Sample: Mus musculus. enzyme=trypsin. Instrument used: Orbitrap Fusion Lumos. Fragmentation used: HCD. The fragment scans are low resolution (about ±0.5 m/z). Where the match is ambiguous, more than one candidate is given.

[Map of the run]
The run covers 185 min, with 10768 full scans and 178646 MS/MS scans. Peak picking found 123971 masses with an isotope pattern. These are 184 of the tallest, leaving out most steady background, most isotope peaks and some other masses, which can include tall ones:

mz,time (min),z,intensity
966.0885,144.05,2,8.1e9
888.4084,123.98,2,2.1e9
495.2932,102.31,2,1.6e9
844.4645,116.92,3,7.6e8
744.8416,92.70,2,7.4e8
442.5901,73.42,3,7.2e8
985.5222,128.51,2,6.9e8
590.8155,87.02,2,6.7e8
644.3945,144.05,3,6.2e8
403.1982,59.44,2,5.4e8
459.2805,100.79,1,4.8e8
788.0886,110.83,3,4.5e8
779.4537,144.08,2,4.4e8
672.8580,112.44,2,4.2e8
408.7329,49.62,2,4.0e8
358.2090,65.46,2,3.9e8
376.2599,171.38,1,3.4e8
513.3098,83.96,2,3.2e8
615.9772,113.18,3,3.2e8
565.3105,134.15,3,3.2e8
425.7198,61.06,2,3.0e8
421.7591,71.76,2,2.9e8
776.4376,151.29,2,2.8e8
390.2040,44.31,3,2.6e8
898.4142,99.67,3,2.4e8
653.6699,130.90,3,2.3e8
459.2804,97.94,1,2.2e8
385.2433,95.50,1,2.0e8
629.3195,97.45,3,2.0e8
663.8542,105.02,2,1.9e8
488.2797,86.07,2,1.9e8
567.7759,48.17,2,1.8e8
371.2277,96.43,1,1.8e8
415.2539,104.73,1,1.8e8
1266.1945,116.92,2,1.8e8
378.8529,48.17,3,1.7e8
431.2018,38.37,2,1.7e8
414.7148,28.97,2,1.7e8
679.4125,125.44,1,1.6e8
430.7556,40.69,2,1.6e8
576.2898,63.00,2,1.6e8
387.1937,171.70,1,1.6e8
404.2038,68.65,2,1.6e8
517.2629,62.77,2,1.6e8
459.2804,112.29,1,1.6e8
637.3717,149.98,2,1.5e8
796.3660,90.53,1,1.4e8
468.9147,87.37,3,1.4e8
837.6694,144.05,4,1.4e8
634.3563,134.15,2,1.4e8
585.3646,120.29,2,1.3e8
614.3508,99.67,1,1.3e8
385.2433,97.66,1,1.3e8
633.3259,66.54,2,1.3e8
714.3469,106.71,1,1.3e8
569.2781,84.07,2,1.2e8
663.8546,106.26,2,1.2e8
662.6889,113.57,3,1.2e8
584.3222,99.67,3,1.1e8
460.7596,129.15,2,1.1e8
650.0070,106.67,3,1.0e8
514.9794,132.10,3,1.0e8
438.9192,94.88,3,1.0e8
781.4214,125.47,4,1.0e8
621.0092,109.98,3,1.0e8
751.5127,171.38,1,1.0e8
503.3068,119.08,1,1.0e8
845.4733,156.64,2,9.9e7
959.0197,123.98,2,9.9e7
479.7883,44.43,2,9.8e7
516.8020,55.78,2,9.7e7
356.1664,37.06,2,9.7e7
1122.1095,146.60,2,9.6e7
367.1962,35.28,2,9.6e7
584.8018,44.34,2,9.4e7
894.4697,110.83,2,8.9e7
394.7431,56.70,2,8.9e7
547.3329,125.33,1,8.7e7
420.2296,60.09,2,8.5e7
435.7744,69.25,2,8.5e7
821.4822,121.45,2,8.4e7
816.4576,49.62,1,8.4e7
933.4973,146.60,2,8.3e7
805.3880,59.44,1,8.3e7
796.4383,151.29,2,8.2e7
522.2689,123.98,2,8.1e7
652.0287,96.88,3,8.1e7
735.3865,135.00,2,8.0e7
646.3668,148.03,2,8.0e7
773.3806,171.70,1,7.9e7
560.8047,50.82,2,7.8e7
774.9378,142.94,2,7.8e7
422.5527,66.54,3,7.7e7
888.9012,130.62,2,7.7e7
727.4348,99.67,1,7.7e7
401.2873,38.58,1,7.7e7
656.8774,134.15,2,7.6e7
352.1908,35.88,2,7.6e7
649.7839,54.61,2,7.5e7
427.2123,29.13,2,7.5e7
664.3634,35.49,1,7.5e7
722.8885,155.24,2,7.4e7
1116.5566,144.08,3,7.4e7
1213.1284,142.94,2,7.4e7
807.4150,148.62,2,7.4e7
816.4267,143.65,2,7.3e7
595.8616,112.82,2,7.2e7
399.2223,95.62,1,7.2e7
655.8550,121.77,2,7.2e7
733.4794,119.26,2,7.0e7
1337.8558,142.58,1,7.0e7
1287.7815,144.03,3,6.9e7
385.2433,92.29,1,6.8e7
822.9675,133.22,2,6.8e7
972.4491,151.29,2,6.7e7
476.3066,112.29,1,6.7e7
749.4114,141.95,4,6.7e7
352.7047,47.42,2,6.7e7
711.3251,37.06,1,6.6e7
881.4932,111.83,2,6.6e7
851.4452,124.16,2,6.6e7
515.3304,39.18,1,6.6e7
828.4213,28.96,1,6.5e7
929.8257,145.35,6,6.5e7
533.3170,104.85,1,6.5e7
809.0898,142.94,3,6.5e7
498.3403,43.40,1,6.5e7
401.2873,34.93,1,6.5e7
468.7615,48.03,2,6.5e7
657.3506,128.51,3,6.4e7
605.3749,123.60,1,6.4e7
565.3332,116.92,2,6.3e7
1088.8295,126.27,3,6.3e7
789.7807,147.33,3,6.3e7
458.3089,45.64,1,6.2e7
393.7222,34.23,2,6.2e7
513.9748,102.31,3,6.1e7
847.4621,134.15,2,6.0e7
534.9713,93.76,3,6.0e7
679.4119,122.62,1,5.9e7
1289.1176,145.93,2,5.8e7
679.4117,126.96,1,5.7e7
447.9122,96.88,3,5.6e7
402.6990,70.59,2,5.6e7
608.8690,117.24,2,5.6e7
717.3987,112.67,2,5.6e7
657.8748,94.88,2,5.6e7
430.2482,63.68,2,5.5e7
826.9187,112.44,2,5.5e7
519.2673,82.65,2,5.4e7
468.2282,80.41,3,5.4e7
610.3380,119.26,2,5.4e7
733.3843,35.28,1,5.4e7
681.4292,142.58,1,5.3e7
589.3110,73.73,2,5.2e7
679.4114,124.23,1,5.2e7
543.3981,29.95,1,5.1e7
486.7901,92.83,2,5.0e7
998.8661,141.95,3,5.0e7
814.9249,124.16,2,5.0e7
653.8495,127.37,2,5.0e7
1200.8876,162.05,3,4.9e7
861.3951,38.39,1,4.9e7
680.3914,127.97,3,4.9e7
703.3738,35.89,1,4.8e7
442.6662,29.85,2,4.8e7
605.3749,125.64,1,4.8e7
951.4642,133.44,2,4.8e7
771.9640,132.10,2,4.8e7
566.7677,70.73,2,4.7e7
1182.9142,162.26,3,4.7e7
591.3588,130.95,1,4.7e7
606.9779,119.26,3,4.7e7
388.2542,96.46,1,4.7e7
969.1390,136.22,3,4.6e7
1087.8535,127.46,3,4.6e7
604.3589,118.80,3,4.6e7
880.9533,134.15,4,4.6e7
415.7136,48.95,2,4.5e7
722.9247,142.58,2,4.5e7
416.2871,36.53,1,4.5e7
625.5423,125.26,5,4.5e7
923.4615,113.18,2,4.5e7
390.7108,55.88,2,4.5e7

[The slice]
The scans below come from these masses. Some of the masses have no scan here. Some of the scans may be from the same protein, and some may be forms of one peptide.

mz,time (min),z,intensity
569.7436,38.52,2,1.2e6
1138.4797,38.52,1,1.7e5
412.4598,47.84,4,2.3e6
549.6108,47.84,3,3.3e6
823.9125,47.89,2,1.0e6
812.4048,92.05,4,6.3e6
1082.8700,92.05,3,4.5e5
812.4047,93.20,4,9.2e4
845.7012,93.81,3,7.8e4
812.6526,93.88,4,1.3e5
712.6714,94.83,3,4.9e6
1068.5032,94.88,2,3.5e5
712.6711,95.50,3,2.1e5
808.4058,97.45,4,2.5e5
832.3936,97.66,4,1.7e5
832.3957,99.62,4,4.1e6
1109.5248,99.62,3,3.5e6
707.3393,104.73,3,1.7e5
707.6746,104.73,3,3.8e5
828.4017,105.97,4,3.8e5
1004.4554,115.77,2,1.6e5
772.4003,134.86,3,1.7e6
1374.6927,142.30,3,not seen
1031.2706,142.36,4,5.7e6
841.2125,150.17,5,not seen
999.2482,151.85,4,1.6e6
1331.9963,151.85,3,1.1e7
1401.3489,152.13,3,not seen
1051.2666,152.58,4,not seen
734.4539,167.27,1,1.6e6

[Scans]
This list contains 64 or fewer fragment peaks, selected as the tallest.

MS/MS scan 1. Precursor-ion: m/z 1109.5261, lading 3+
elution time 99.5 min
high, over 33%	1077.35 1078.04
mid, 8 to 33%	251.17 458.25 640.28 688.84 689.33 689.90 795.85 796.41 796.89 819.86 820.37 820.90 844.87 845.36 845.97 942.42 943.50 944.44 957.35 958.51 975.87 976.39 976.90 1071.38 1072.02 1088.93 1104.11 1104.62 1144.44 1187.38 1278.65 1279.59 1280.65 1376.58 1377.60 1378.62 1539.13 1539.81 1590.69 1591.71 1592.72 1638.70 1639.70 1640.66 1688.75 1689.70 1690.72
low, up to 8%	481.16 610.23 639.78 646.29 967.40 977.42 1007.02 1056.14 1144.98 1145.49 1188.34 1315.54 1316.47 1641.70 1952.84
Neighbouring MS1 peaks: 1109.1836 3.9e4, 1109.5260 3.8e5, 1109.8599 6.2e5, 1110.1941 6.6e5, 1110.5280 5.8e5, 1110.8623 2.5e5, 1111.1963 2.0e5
Matches:
1. LHDDEAM(ox)ETEKPLLPSQPAVS(ph)PQASTPVSR - strong
Protein: TP53-binding protein 1 (Tp53bp1, P70399)
Annotation:
b2 251.17
y4 458.25
b4 481.16
b5 610.23
y13-H3PO4++ 639.78
y6 646.29
y13++ 688.84
y16-H3PO4++ or b21+++ 795.85
y15++ 796.41
b14++ 820.37
y16++ 844.87
y8 845.36
y9 942.42
b8 or b26+++ 957.35
b17++ 976.39
y29+++ 1072.02
precursor-H3PO4+++ 1077.35
b21-H3PO4++ 1144.44
b10 1187.38
b10 isotope 1188.34
y13-H3PO4 1278.65
y12 1279.59
y12 isotope 1280.65
b11 1315.54
y13 1376.58
y28++ 1539.13
y16-H3PO4 1590.69
y15 1591.71
y15 isotope 1592.72
b14 1638.70
y16 1688.75

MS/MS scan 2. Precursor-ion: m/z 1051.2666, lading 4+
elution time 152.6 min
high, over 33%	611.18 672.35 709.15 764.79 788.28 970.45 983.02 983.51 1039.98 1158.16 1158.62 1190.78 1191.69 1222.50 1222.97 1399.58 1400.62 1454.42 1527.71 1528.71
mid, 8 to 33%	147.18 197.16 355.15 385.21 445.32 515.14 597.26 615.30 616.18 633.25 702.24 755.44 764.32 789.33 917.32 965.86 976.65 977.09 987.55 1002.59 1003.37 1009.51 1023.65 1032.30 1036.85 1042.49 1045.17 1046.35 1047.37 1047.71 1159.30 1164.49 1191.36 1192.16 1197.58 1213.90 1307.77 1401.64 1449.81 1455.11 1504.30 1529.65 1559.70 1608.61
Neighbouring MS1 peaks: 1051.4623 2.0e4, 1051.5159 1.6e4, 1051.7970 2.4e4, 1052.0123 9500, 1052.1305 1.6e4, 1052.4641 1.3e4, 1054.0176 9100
Matches: none found

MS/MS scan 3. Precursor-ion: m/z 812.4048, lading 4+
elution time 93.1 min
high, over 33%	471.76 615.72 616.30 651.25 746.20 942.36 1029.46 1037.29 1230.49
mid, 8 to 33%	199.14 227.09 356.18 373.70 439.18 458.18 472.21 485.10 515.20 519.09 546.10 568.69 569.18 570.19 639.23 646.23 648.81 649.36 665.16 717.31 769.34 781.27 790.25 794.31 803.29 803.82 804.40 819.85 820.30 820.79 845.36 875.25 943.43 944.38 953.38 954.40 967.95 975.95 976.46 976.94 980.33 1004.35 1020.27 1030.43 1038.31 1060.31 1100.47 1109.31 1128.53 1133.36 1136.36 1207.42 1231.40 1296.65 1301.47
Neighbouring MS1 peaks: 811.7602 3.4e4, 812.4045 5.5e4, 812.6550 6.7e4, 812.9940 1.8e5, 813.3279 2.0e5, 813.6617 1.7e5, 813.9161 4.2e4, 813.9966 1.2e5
Against scan 1, this peptide measures about 79.97 Da lighter. The peaks in common include that scan's b17++, y4, y6, y8 and y9. Shifted by that mass, divided by the ion's charge: that scan's y13 to 1296.65, y13++ to 648.81.
Matches:
1. LHDDEAM(ox)ETEKPLLPSQPAVSPQASTPVSR - strong
Protein: TP53-binding protein 1 (Tp53bp1, P70399)
Annotation:
y4 458.18
y9++ 471.76
y6 646.23
y13++ 648.81
b17+++ 651.25
y7 717.31
b21+++ 769.34
b14++ 819.85
y8 845.36
y9 942.36
y9 isotope 943.43
b17++ 975.95
y10 1029.46
y10 isotope 1030.43
b19++ 1060.31
y11 1128.53
y13 1296.65
b24++ 1301.47

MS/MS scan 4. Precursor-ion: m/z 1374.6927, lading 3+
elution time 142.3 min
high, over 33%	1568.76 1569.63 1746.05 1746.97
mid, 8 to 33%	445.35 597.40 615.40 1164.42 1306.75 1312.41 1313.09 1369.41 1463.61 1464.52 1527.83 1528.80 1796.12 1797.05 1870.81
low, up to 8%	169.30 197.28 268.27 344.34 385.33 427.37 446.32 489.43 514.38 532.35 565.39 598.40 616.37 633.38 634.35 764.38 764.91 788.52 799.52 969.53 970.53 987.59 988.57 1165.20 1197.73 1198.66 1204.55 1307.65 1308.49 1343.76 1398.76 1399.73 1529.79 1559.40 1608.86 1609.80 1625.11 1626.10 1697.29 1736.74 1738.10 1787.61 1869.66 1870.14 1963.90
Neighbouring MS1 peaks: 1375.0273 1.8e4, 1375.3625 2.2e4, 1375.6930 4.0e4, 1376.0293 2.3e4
Matches:
1. STPVFTPGSLPIPSQPEFSHDIFIPSPSLEEPSDDVKK - strong
Protein: TP53-binding protein 1 (Tp53bp1, P70399)
Annotation:
b3-H2O 268.27
b4 385.33
y4 489.43
b5-H2O 514.38
b5 532.35
b6-H2O 615.40
b6-H2O isotope 616.37
b6 633.38
b6 isotope 634.35
y14++ 764.38
y7 788.52
b10-H2O 969.53
b10-H2O isotope 970.53
b10 987.59
b10 isotope 988.57
y32+++ 1164.42
b12 1197.73
y36+++ 1312.41
y12 1343.76
y26++ 1463.61
y14 1527.83
y14 isotope 1528.80
y28-H2O++ 1559.40
y28++ 1568.76
y29++ 1625.11
y33++ 1796.12
y34++ 1869.66

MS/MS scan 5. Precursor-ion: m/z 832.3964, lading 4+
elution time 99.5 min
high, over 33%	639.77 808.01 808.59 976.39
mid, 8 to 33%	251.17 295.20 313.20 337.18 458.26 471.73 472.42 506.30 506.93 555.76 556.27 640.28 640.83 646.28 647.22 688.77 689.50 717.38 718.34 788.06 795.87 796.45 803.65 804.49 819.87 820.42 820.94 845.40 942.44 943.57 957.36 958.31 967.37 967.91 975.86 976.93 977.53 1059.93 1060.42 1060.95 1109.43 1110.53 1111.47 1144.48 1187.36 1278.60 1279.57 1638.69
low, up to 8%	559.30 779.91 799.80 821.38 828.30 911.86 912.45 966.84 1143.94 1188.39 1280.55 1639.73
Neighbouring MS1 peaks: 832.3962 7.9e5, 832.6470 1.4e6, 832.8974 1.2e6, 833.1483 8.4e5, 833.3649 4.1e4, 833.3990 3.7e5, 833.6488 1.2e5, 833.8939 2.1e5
The same neutral mass as scan 1, in a different charge state and at about the same time. The peaks in common include that scan's b17++, y4, y6, y8, y9, y12, y13++ and y15++.
Matches:
1. LHDDEAM(ox)ETEKPLLPSQPAVS(ph)PQASTPVSR - very strong
Protein: TP53-binding protein 1 (Tp53bp1, P70399)
Annotation:
b2 251.17
y4 458.26
y9++ 471.73
y10-H3PO4++ 506.30
y5 559.30
y13-H3PO4++ 639.77
y6 646.28
y6 isotope 647.22
y13++ 688.77
y7 717.38
y7 isotope 718.34
y16-H3PO4++ or b21+++ 795.87
y15++ 796.45
precursor-H3PO4++++ 808.01
b14++ 819.87
b7 828.30
y8 845.40
b16++ 911.86
y9 942.44
y9 isotope 943.57
b8 957.36
y18++ 958.31
b17-H2O++ 966.84
b17++ 976.39
b19++ 1060.42
y10 1109.43
y11-H3PO4 1110.53
y11-H3PO4 isotope 1111.47
b21-H3PO4++ 1144.48
b10 1187.36
b10 isotope 1188.39
y13-H3PO4 1278.60
y12 1279.57
y12 isotope 1280.55
b14 1638.69
b14 isotope 1639.73

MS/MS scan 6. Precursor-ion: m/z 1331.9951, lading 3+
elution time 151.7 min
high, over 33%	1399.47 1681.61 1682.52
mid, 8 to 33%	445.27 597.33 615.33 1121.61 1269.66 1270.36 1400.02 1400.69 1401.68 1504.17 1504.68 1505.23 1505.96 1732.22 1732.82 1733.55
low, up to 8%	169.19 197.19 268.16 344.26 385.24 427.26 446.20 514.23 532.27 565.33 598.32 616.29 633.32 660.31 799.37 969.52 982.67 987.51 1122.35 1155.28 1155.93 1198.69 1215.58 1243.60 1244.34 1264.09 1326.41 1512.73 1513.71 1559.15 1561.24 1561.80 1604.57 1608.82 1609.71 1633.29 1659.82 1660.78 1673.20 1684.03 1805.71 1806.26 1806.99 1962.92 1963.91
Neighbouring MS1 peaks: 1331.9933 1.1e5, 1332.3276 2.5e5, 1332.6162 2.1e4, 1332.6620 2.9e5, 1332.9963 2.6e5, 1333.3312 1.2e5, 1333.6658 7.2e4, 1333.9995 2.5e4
Against scan 4, this peptide measures about 128.09 Da lighter. The peaks in common include scan 4's b4, b5, b6 and b10. Moved by the same mass, divided by the ion's charge: scan 4's y7 to 660.31 (y6 here), y12 to 1215.58 (y11 here), y14 to 1400.02 (y13 here), y28++ to 1504.68 (y27++ here), y33++ to 1732.22 (y32++ here).
Matches:
1. STPVFTPGSLPIPSQPEFSHDIFIPSPSLEEPSDDVK - strong
Protein: TP53-binding protein 1 (Tp53bp1, P70399)
Annotation:
b3-H2O 268.16
y3-NH3 344.26
b4 385.24
b5-H2O 514.23
b5 532.27
b6-H2O 615.33
b6-H2O isotope 616.29
b6 633.32
y6 660.31
b10-H2O 969.52
b10 987.51
y11 1215.58
y35+++ 1269.66
y13 1400.02
y27++ 1504.68
y14 1512.73
y14 isotope 1513.71
y29++ 1604.57
y15 1659.82
y15 isotope 1660.78
y31++ 1681.61
y32++ 1732.22
y33++ 1805.71

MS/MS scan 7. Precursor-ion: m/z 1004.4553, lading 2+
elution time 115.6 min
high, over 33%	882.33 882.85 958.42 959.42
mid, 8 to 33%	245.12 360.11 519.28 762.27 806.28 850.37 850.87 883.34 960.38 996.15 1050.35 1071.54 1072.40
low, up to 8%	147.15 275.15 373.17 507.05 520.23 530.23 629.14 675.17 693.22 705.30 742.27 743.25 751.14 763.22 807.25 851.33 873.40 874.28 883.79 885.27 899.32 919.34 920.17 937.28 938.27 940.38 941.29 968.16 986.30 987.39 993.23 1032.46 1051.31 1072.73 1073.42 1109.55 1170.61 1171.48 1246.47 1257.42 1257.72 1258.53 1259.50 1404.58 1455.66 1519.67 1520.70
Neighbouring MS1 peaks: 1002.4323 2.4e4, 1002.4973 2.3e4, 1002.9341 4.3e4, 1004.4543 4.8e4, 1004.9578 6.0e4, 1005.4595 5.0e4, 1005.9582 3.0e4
Matches:
1. DEPM(ox)DM(ox)SVIPVGGEPFQK - very strong
Protein: TP53-binding protein 1 (Tp53bp1, P70399)
Annotation:
y1 147.15
b2 245.12
y2 275.15
y4 519.28
y4 isotope 520.23
y6 705.30
b6 751.14
y7 762.27
y7 isotope 763.22
y16++ 882.33
b8-H2O 919.34
b8-H2O isotope 920.17
b8 937.28
b8 isotope 938.27
y9-H2O 940.38
y9 958.42
y9 isotope 959.42
precursor-NH3++ 996.15
b9-H2O 1032.46
b9 1050.35
b9 isotope 1051.31
y10 1071.54
y10 isotope 1072.40
y11 1170.61
y11 isotope 1171.48
b11 1246.47
y12 1257.72
y12 isotope 1258.53
y13 1404.58
y14 1519.67
y14 isotope 1520.70

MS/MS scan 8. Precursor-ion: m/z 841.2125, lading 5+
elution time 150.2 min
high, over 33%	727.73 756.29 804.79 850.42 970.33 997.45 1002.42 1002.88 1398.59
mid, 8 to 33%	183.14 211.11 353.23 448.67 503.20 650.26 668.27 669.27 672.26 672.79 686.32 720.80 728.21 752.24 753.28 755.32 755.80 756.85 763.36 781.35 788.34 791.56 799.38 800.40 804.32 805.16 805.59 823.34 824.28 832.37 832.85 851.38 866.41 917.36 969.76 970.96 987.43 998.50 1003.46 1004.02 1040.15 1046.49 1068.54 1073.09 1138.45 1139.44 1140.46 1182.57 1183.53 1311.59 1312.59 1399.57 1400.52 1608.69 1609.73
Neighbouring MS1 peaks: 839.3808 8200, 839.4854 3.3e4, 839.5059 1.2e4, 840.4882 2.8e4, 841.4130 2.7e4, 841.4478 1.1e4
Compared with scan 4, this peptide measures about 79.97 Da heavier. Recurring here: scan 4's b10 and y7. Moved by the same mass, divided by the ion's charge: scan 4's y28++ to 1608.69.
Matches:
1. STPVFTPGSLPIPSQPEFSHDIFIPS(ph)PSLEEPSDDVKK - moderate
Protein: TP53-binding protein 1 (Tp53bp1, P70399), if the peptide is right
Annotation:
y12++ 672.26
y7 788.34
y14++ or b16++ 804.32
y21+++ 823.34
y22+++ 866.41
y8 917.36
y25+++ 970.33
b10 987.43
y26+++ 1002.88
y9 1046.49
y28++ 1608.69

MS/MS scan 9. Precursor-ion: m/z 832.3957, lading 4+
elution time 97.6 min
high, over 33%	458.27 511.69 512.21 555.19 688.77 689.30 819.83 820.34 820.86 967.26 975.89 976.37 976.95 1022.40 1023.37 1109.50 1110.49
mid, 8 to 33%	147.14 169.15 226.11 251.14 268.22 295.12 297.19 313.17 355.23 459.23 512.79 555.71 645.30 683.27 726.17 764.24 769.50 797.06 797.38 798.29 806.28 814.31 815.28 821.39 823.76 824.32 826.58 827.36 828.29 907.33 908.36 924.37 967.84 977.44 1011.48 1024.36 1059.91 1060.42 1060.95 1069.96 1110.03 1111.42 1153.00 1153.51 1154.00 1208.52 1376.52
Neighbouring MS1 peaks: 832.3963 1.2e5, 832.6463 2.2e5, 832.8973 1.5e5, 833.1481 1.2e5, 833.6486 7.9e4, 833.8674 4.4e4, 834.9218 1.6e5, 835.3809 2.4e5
Matches:
1. LHDDEAM(ox)ETEKPLLPSQPAVSPQAS(ph)TPVSR - weak
2. LHDDEAM(ox)ETEKPLLPSQPAVSPQAST(ph)PVSR - weak
Protein: TP53-binding protein 1 (Tp53bp1, P70399)
Annotation (first sequence):
b2 251.14
y4 458.27
y4 isotope 459.23
y9++ 511.69
y10++ 555.19
y13++ 688.77
y6 726.17
y7 797.38
b14++ 819.83
y8-H3PO4 827.36
b7 828.29
y8-H2O 907.33
y8-NH3 908.36
b17++ 976.37
y10-H3PO4 1011.48
y9 1022.40
y9 isotope 1023.37
b19++ 1060.42
y10 1109.50
b20++ 1110.03
b21++ 1153.00
y11 1208.52
y13 1376.52

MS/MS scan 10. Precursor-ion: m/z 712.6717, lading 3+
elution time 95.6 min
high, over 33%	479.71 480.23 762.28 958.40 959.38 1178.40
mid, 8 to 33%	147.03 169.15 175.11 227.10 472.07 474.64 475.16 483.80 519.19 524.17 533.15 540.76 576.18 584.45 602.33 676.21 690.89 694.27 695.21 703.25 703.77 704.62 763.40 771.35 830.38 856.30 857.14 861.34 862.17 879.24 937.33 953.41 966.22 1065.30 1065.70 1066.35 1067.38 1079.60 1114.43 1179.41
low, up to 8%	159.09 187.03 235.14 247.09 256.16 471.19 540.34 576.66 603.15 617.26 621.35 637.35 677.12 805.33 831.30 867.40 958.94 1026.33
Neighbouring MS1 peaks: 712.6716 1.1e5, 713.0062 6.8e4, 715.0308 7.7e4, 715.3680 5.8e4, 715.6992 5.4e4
Relative to scan 7, the neutral mass is about 128.10 Da heavier. Shared peaks include that scan's y1, y4, y7 and y9. Moved by the same mass: scan 7's b6 to 879.24 (b7 here), b8 to 1065.30 (b9 here), b9 to 1178.40 (b10 here).
Matches:
1. KDEPM(ox)DM(ox)SVIPVGGEPFQK - very strong
Protein: TP53-binding protein 1 (Tp53bp1, P70399)
Annotation:
y1 147.03
b3++ 187.03
y9++ 479.71
b8++ 483.80
y4 519.19
b9-H2O++ 524.17
b9++ 533.15
y11-H2O++ 576.66
b5 617.26
y13++ 703.25
y7 762.28
y7 isotope 763.40
y8 861.34
b7 879.24
y9 958.40
b8 966.22
b9 1065.30
b10 1178.40
b10 isotope 1179.41

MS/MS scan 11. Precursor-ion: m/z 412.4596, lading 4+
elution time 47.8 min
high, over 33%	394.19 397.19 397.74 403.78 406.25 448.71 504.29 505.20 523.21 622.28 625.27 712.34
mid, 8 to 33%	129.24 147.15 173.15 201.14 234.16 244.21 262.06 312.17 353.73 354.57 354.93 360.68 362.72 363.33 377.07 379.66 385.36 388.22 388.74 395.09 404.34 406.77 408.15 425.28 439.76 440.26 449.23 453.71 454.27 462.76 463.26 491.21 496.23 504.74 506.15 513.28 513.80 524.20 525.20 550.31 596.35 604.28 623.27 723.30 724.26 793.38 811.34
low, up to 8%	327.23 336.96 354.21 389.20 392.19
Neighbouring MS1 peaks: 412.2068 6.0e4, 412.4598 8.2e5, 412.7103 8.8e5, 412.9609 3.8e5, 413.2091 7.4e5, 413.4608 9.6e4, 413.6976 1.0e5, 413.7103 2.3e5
Matches:
1. KGGGLHSSSLTVEC(cam)SK - very strong
Protein: TP53-binding protein 1 (Tp53bp1, P70399)
Annotation:
y1 147.15
y2 234.16
y4++ 262.06
b8++ 362.72
y3 394.19
b9-H2O++ 397.19
b9++ 406.25
precursor-H2O++++ 408.15
b11-H2O++ 504.29
b11++ 513.28
y4 523.21
y4 isotope 524.20
b6 550.31
y5-H2O 604.28
y5 622.28
y5 isotope 623.27
y6 723.30
b9-H2O 793.38
b9 811.34

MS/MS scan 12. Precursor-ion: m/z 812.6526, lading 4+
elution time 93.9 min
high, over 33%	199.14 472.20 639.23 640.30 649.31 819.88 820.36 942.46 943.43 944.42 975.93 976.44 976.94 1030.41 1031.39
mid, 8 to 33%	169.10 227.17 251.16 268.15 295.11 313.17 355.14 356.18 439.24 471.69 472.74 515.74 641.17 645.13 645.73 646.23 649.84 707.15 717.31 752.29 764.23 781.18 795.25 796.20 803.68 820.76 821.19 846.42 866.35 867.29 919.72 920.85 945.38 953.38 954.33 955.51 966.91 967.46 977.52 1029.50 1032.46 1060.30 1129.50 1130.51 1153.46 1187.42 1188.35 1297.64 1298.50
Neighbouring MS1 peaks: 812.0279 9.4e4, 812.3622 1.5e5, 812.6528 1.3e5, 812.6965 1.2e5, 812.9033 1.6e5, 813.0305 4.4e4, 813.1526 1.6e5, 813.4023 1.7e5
Against scan 3, the neutral mass is about 0.99 Da heavier. The peaks in common include scan 3's b14++, b17++, b19++, y7 and y9++.
Matches:
1. LHDDEAM(ox)ETEKPLLPSQPAVSPQ(deam)ASTPVSR - strong
Protein: TP53-binding protein 1 (Tp53bp1, P70399)
Annotation:
b2 251.16
y9++ 472.20
y10++ 515.74
b19+++ or b12++ 707.15
y7 717.31
b14++ 819.88
y8 846.42
y9 943.43
y19++ or b17-H2O++ 966.91
b17++ 975.93
y10 1030.41
y10 isotope 1031.39
b19++ 1060.30
y11 1129.50
y11 isotope 1130.51
b21++ 1153.46
b10 1187.42
b10 isotope 1188.35
y13 1297.64

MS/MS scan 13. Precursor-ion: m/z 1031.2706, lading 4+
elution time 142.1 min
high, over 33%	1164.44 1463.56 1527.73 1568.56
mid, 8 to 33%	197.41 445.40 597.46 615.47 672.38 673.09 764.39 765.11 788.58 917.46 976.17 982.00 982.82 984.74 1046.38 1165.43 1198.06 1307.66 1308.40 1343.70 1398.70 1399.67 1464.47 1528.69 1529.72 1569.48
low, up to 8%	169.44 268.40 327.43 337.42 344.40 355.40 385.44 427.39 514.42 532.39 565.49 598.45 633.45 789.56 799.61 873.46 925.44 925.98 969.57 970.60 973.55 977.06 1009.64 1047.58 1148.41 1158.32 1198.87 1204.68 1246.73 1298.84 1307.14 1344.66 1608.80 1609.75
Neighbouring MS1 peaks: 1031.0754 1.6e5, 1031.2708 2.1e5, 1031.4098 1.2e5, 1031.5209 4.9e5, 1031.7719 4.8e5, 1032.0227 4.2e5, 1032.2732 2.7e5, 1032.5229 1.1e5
Same neutral mass as scan 4, at another charge and at about the same time. Recurring here: that scan's b5, b6, y7, y12, y14, y14++, y26++ and y28++.
Matches:
1. STPVFTPGSLPIPSQPEFSHDIFIPSPSLEEPSDDVKK - strong
Protein: TP53-binding protein 1 (Tp53bp1, P70399)
Annotation:
b5-H2O 514.42
b5 532.39
b6-H2O 615.47
b6 633.45
y12++ 672.38
y14++ 764.39
y7 788.58
y7 isotope 789.56
y8 917.46
b10-H2O 969.57
y26+++ 976.17
y9 1046.38
y9 isotope 1047.58
y23++ 1307.14
y12 1343.70
y12 isotope 1344.66
y26++ 1463.56
y14 1527.73
y14 isotope 1528.69
y28++ 1568.56

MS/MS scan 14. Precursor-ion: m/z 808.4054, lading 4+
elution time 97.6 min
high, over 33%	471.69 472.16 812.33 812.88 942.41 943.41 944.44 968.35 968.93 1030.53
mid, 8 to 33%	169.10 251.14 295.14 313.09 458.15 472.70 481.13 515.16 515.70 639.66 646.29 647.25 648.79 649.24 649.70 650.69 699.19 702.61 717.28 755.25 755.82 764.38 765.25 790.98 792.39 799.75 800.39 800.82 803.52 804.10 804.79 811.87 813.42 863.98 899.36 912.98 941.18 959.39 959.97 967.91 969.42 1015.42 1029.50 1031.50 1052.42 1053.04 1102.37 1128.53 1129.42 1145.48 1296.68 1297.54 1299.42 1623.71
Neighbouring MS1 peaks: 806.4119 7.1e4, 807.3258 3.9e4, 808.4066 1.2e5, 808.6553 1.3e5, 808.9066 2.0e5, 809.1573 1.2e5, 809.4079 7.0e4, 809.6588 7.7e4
Against scan 3, the neutral mass is about 16.00 Da lighter. The peaks in common include that scan's y6, y7, y9, y9++, y10, y11, y13 and y13++. Moved by the same mass, divided by the ion's charge: scan 3's b14++ to 811.87, b17++ to 968.35, b19++ to 1052.42.
Matches:
1. LHDDEAMETEKPLLPSQPAVSPQASTPVSR - very strong
Protein: TP53-binding protein 1 (Tp53bp1, P70399)
Annotation:
b2 251.14
y4 458.15
y9++ 472.16
b4 481.13
y10++ 515.16
y6 646.29
y13++ 648.79
b12++ or y7-H2O 699.19
y7 717.28
b13++ 755.25
precursor-H2O++++ 804.10
y16++ 804.79
b14++ 811.87
b7 812.33
b8 941.18
y9 942.41
y9 isotope 943.41
b17-NH3++ or b17-H2O++ 959.39
b17++ 968.35
y10 1029.50
y20++ 1030.53
b19++ 1052.42
y11 1128.53
y22++ or b21++ 1145.48
y13 1296.68
b11 1299.42

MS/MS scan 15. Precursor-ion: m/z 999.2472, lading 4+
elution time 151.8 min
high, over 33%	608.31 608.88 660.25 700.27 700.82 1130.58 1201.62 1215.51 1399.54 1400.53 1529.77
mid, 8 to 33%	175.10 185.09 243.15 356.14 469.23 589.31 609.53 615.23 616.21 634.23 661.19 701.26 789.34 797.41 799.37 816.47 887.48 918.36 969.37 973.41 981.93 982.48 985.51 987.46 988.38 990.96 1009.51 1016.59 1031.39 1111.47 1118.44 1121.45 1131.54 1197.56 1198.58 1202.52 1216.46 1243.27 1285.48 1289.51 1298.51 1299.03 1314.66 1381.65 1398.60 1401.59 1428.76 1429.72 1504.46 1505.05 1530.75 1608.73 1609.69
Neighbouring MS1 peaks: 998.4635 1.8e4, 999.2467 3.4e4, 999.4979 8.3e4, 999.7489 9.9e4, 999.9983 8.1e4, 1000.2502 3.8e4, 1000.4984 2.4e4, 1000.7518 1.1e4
Same neutral mass as scan 6, in a different charge state and at about the same time. The peaks in common include that scan's b10, y6, y11, y13 and y27++.
Matches:
1. STPVFTPGSLPIPSQPEFSHDIFIPSPSLEEPSDDVK - strong
Protein: TP53-binding protein 1 (Tp53bp1, P70399)
Annotation:
y11++ 608.31
b6-H2O 615.23
y6 660.25
y6 isotope 661.19
y13++ 700.27
y7 789.34
y8 918.36
b10-H2O 969.37
b19++ 985.51
b10 987.46
b10 isotope 988.38
y9 1031.39
b21++ 1111.47
y10 1118.44
b12 1197.56
b12 isotope 1198.58
y11 1215.51
y11 isotope 1216.46
y22++ 1243.27
y12-NH3 1285.48
b14 1381.65
y13 1399.54
y13 isotope 1400.53
y27++ 1504.46
b29-H2O++ 1529.77

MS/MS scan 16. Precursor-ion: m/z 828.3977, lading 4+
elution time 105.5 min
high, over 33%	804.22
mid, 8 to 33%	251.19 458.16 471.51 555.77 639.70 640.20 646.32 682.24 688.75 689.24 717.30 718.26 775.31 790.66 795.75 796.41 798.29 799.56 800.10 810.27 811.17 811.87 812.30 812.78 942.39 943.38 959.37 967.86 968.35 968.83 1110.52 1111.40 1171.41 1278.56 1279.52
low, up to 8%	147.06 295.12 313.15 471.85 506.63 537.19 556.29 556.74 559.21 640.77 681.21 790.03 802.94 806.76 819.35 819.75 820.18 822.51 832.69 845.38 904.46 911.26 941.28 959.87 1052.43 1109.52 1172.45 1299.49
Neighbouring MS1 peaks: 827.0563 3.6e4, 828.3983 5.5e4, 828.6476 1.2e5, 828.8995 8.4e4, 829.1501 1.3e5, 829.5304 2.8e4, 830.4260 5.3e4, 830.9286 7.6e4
Compared with scan 1, the neutral mass is about 15.99 Da lighter. Recurring here: scan 1's b2, y4, y6, y8, y9, y12, y13++ and y15++. Moved by the same mass, divided by the ion's charge: that scan's b10 to 1171.41, b11 to 1299.49, b17++ to 968.35.
Matches:
1. LHDDEAMETEKPLLPSQPAVS(ph)PQASTPVSR - very strong
Protein: TP53-binding protein 1 (Tp53bp1, P70399)
Annotation:
b2 251.19
y4 458.16
y9++ 471.85
y5 559.21
y6 646.32
b6 681.21
y13++ 688.75
y7 717.30
y7 isotope 718.26
y15++ 796.41
precursor-H3PO4++++ 804.22
b14++ 811.87
b7 812.30
b23-H3PO4+++ 832.69
y8 845.38
b8 941.28
y9 942.39
y9 isotope 943.38
b17-NH3++ or b17-H2O++ 959.37
b17++ 968.35
b19++ 1052.43
y10 1109.52
y11-H3PO4 1110.52
y11-H3PO4 isotope 1111.40
b10 1171.41
b10 isotope 1172.45
y13-H3PO4 1278.56
y12 1279.52
b11 1299.49

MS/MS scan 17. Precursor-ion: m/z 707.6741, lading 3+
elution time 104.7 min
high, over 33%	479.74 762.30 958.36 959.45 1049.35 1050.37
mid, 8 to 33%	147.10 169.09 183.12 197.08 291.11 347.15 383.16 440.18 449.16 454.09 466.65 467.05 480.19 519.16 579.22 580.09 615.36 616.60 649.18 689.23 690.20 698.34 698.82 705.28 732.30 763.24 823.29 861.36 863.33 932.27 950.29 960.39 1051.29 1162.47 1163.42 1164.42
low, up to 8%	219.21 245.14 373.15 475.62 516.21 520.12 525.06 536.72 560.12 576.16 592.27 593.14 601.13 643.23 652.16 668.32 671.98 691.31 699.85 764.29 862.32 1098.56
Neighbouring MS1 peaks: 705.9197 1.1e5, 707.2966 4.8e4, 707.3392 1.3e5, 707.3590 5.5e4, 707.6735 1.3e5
Matches:
1. KDEPM(ox)DMSVIPVGGEPFQK at M+1 - moderate
2. KDEPMDM(ox)SVIPVGGEPFQK at M+1 - very weak
Protein: TP53-binding protein 1 (Tp53bp1, P70399)
Annotation (first sequence):
y1 147.10
b3 373.15
b8++ 475.62
y9++ 479.74
b9-H2O++ 516.21
y4 519.16
y4 isotope 520.12
b9++ 525.06
y10++ 536.72
y6 705.28
b6 732.30
y7 762.30
y7 isotope 763.24
y8 861.36
y8 isotope 862.32
b7 863.33
b8-H2O 932.27
b8 950.29
y9 958.36
y9 isotope 959.45
b9 1049.35
b9 isotope 1050.37
b10 1162.47
b10 isotope 1163.42

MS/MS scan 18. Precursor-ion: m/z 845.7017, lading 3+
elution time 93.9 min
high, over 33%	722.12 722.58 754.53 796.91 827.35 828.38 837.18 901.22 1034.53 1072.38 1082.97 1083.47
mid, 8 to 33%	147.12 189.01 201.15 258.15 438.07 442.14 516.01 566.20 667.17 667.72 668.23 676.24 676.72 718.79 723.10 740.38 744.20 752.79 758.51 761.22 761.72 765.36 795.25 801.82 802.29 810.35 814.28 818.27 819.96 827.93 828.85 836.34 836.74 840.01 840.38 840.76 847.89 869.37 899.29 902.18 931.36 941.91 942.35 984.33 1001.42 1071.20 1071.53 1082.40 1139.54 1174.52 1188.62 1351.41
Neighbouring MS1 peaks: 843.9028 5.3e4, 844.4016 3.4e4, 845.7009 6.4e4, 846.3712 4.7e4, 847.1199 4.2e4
Matches:
1. TSESEPKNFTDDLGLSM(ox)TGDSC(cam)K - very strong
Protein: TP53-binding protein 1 (Tp53bp1, P70399)
Annotation:
y1 147.12
b2 189.01
b5-H2O 516.01
y5 566.20
y6 667.17
b12++ 676.24
y14++ 758.51
b14++ 761.22
y7 814.28
b15++ 818.27
precursor-H2O+++ 840.01
y8 901.22
y8 isotope 902.18
y18++ 1001.42
y10 or b20++ 1071.20
b12 1351.41

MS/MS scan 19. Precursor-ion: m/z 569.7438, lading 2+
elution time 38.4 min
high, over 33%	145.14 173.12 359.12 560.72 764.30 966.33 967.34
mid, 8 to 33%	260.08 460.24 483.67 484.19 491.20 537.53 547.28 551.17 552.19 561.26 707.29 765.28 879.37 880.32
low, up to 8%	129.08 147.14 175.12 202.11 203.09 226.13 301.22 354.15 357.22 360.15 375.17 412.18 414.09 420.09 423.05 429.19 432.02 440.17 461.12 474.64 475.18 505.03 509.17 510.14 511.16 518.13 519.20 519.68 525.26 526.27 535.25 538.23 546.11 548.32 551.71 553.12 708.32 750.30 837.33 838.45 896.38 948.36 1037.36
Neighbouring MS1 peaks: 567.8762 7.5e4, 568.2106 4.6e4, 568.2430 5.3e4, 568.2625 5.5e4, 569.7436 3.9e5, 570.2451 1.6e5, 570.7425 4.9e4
Matches:
1. TASDGC(cam)STPSR - very strong
Protein: TP53-binding protein 1 (Tp53bp1, P70399)
Annotation:
a2 145.14
b2 173.12
y1 175.12
b3 260.08
y6++ 354.15
b4-H2O 357.22
y3 359.12
y3 isotope 360.15
b4 375.17
b5-H2O 414.09
y8++ 440.17
y4 460.24
y4 isotope 461.12
y9++ 483.67
y10++ 519.20
y5 547.28
y5 isotope 548.32
precursor-H2O++ 560.72
y6 707.29
y6 isotope 708.32
y7 764.30
y7 isotope 765.28
y8 879.37
y8 isotope 880.32
y9-H2O 948.36
y9 966.33
y9 isotope 967.34
y10 1037.36

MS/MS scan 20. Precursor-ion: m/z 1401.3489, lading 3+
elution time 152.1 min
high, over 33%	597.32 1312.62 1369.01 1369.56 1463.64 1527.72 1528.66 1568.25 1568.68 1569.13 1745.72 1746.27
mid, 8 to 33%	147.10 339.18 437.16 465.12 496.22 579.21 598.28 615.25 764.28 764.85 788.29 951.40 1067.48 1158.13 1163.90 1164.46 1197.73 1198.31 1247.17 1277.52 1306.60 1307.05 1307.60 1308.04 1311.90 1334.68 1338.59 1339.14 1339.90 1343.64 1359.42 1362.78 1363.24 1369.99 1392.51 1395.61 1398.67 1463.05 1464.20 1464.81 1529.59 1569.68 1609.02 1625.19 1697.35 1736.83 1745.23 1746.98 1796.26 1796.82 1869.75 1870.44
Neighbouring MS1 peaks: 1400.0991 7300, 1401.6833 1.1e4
Against scan 4, this peptide measures about 79.97 Da heavier. The peaks in common include that scan's y7, y12, y14, y14++, y26++, y29++, y33++ and y34++. Shifted by that mass: that scan's b4 to 465.12, b10 to 1067.48, b12 to 1277.52.
Matches:
1. S(ph)TPVFTPGSLPIPSQPEFSHDIFIPSPSLEEPSDDVKK - moderate
2. ST(ph)PVFTPGSLPIPSQPEFSHDIFIPSPSLEEPSDDVKK - very weak
Protein: TP53-binding protein 1 (Tp53bp1, P70399)
Annotation (first sequence):
y1 147.10
a4 437.16
b4 465.12
b6-H3PO4 615.25
y14++ 764.28
y7 788.29
b10 1067.48
b11 1164.46
y33+++ 1197.73
b12 1277.52
y23++ 1307.05
b24++ 1338.59
y12 1343.64
precursor-H3PO4+++ 1369.01
precursor-H2O+++ 1395.61
y26++ 1463.64
y14 1527.72
y14 isotope 1528.66
y28++ 1568.25
y29++ 1625.19
y32++ 1745.72
y33++ 1796.26
y34++ 1869.75

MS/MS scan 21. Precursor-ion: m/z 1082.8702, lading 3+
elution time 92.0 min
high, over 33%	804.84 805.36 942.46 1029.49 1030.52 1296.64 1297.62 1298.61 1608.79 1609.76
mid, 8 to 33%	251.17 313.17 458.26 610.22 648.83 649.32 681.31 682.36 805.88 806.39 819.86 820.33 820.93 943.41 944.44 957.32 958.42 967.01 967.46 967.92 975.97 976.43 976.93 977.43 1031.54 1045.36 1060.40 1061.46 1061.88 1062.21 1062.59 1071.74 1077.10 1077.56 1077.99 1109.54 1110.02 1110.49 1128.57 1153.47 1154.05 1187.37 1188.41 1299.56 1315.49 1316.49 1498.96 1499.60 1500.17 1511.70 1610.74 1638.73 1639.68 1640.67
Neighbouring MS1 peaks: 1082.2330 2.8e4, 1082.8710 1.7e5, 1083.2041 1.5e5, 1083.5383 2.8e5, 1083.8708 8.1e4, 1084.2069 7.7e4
The same neutral mass as scan 3, at another charge. Recurring here: that scan's b17++, b19++, y4, y9, y10, y11, y13 and y13++.
Matches:
1. LHDDEAM(ox)ETEKPLLPSQPAVSPQASTPVSR - strong
Protein: TP53-binding protein 1 (Tp53bp1, P70399)
Annotation:
b2 251.17
y4 458.26
b5 610.22
y13++ 648.83
b6 681.31
y16++ 805.36
b14++ 820.33
y9 942.46
y9 isotope 943.41
b8 957.32
y19++ or b17-H2O++ 967.01
b17++ 976.43
y10 1029.49
y29+++ 1045.36
b19++ 1060.40
precursor-H2O+++ 1077.10
b20++ 1109.54
y11 1128.57
b21++ 1153.47
b10 1187.37
y13 1296.64
y13 isotope 1297.62
b11 1315.49
b11 isotope 1316.49
y28++ 1498.96
y15 1511.70
y16 1608.79
y16 isotope 1609.76
b14 1638.73
b14 isotope 1639.68

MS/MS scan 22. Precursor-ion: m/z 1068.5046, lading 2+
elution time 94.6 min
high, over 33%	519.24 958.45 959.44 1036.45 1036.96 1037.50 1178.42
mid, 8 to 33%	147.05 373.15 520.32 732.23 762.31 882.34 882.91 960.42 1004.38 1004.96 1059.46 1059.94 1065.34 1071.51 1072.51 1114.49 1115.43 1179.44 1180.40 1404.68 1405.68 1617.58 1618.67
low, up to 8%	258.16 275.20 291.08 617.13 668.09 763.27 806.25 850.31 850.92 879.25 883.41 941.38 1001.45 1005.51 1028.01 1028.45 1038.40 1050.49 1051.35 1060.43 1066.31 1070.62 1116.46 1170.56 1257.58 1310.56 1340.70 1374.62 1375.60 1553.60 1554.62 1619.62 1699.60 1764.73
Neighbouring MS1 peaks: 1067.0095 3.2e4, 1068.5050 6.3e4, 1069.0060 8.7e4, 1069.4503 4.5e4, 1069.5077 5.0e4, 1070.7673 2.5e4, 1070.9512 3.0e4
Same neutral mass as scan 10, at another charge. Shared peaks include scan 10's b5, b7, b9, b10, y1, y4, y7 and y9.
Matches:
1. KDEPM(ox)DM(ox)SVIPVGGEPFQK - very strong
Protein: TP53-binding protein 1 (Tp53bp1, P70399)
Annotation:
y1 147.05
y2-NH3 258.16
y2 275.20
b3 373.15
y4 519.24
y4 isotope 520.32
b5 617.13
b6 732.23
y7 762.31
y7 isotope 763.27
b7 879.25
y16++ 882.91
y9-NH3 941.38
y9 958.45
y9 isotope 959.44
y18++ 1004.38
precursor-H2O++ 1059.46
b9 1065.34
b9 isotope 1066.31
y10 1071.51
y10 isotope 1072.51
y11 1170.56
b10 1178.42
b10 isotope 1179.44
b12 1374.62
b12 isotope 1375.60
y13 1404.68
y13 isotope 1405.68
b15 1617.58
b15 isotope 1618.67

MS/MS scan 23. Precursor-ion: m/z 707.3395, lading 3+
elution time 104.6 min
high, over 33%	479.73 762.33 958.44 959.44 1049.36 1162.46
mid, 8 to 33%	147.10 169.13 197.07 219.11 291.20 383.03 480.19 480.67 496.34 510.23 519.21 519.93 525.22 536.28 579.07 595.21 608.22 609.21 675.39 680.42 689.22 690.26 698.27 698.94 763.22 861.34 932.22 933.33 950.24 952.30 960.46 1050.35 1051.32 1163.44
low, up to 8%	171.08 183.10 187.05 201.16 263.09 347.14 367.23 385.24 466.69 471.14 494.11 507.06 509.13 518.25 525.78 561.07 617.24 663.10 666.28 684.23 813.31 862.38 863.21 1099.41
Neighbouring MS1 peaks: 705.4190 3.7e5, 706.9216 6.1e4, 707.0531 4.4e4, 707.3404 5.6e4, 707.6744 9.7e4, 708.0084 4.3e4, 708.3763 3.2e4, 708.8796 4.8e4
Relative to scan 10, this peptide measures about 16.00 Da lighter. The peaks in common include that scan's b3++, b5, y1, y4, y7, y8, y9 and y9++. Moved by the same mass, divided by the ion's charge: scan 10's b7 to 863.21, b8 to 950.24, b9 to 1049.36, b9++ to 525.22, b10 to 1162.46.
Matches:
1. KDEPM(ox)DMSVIPVGGEPFQK - moderate
2. KDEPMDM(ox)SVIPVGGEPFQK - very weak
Protein: TP53-binding protein 1 (Tp53bp1, P70399)
Annotation (first sequence):
y1 147.10
b3++ 187.05
y9++ 479.73
y4 519.21
b9++ 525.22
y10++ 536.28
b5 617.24
y7 762.33
y7 isotope 763.22
y8 861.34
y8 isotope 862.38
b7 863.21
b8-H2O 932.22
b8-H2O isotope 933.33
b8 950.24
y9 958.44
y9 isotope 959.44
b9 1049.36
b9 isotope 1050.35
b10 1162.46
b10 isotope 1163.44

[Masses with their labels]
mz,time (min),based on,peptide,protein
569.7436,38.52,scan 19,TASDGC(cam)STPSR,Tp53bp1
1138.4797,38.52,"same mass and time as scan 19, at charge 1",TASDGC(cam)STPSR,Tp53bp1
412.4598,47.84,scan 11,KGGGLHSSSLTVEC(cam)SK,Tp53bp1
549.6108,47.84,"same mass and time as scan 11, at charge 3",KGGGLHSSSLTVEC(cam)SK,Tp53bp1
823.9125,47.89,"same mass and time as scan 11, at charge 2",KGGGLHSSSLTVEC(cam)SK,Tp53bp1
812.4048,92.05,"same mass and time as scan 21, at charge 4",LHDDEAM(ox)ETEKPLLPSQPAVSPQASTPVSR,Tp53bp1
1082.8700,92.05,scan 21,LHDDEAM(ox)ETEKPLLPSQPAVSPQASTPVSR,Tp53bp1
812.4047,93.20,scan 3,LHDDEAM(ox)ETEKPLLPSQPAVSPQASTPVSR,Tp53bp1
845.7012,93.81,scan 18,TSESEPKNFTDDLGLSM(ox)TGDSC(cam)K,Tp53bp1
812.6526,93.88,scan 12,LHDDEAM(ox)ETEKPLLPSQPAVSPQ(deam)ASTPVSR,Tp53bp1
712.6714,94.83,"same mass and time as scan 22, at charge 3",KDEPM(ox)DM(ox)SVIPVGGEPFQK,Tp53bp1
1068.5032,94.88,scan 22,KDEPM(ox)DM(ox)SVIPVGGEPFQK,Tp53bp1
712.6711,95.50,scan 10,KDEPM(ox)DM(ox)SVIPVGGEPFQK,Tp53bp1
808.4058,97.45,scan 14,LHDDEAMETEKPLLPSQPAVSPQASTPVSR,Tp53bp1
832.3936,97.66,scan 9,LHDDEAM(ox)ETEKPLLPSQPAVSPQAS(ph)TPVSR (site uncertain),Tp53bp1
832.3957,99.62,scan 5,LHDDEAM(ox)ETEKPLLPSQPAVS(ph)PQASTPVSR,Tp53bp1
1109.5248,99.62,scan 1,LHDDEAM(ox)ETEKPLLPSQPAVS(ph)PQASTPVSR,Tp53bp1
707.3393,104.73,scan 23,KDEPM(ox)DMSVIPVGGEPFQK (site uncertain),Tp53bp1
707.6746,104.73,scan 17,KDEPM(ox)DMSVIPVGGEPFQK at M+1 (site uncertain),Tp53bp1
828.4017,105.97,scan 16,LHDDEAMETEKPLLPSQPAVS(ph)PQASTPVSR,Tp53bp1
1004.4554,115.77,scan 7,DEPM(ox)DM(ox)SVIPVGGEPFQK,Tp53bp1
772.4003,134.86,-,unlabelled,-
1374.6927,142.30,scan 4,STPVFTPGSLPIPSQPEFSHDIFIPSPSLEEPSDDVKK,Tp53bp1
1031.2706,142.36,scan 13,STPVFTPGSLPIPSQPEFSHDIFIPSPSLEEPSDDVKK,Tp53bp1
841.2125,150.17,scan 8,STPVFTPGSLPIPSQPEFSHDIFIPS(ph)PSLEEPSDDVKK (uncertain),"Tp53bp1, if the peptide is right"
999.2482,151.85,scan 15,STPVFTPGSLPIPSQPEFSHDIFIPSPSLEEPSDDVK,Tp53bp1
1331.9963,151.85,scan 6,STPVFTPGSLPIPSQPEFSHDIFIPSPSLEEPSDDVK,Tp53bp1
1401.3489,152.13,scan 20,S(ph)TPVFTPGSLPIPSQPEFSHDIFIPSPSLEEPSDDVKK (site uncertain),Tp53bp1
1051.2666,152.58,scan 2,unlabelled,-
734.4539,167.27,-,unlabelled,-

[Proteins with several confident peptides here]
- Scans 1, 3, 4, 5, 6, 7, 9, 10, 11, 12, 13, 14, 15, 16, 17, 18, 19, 20, 21, 22 and 23: 8 peptides of TP53-binding protein 1 (Tp53bp1, P70399). These scans cover residues 316-326 and 390-514 of its 1969 residues. Scan 8 may belong here too.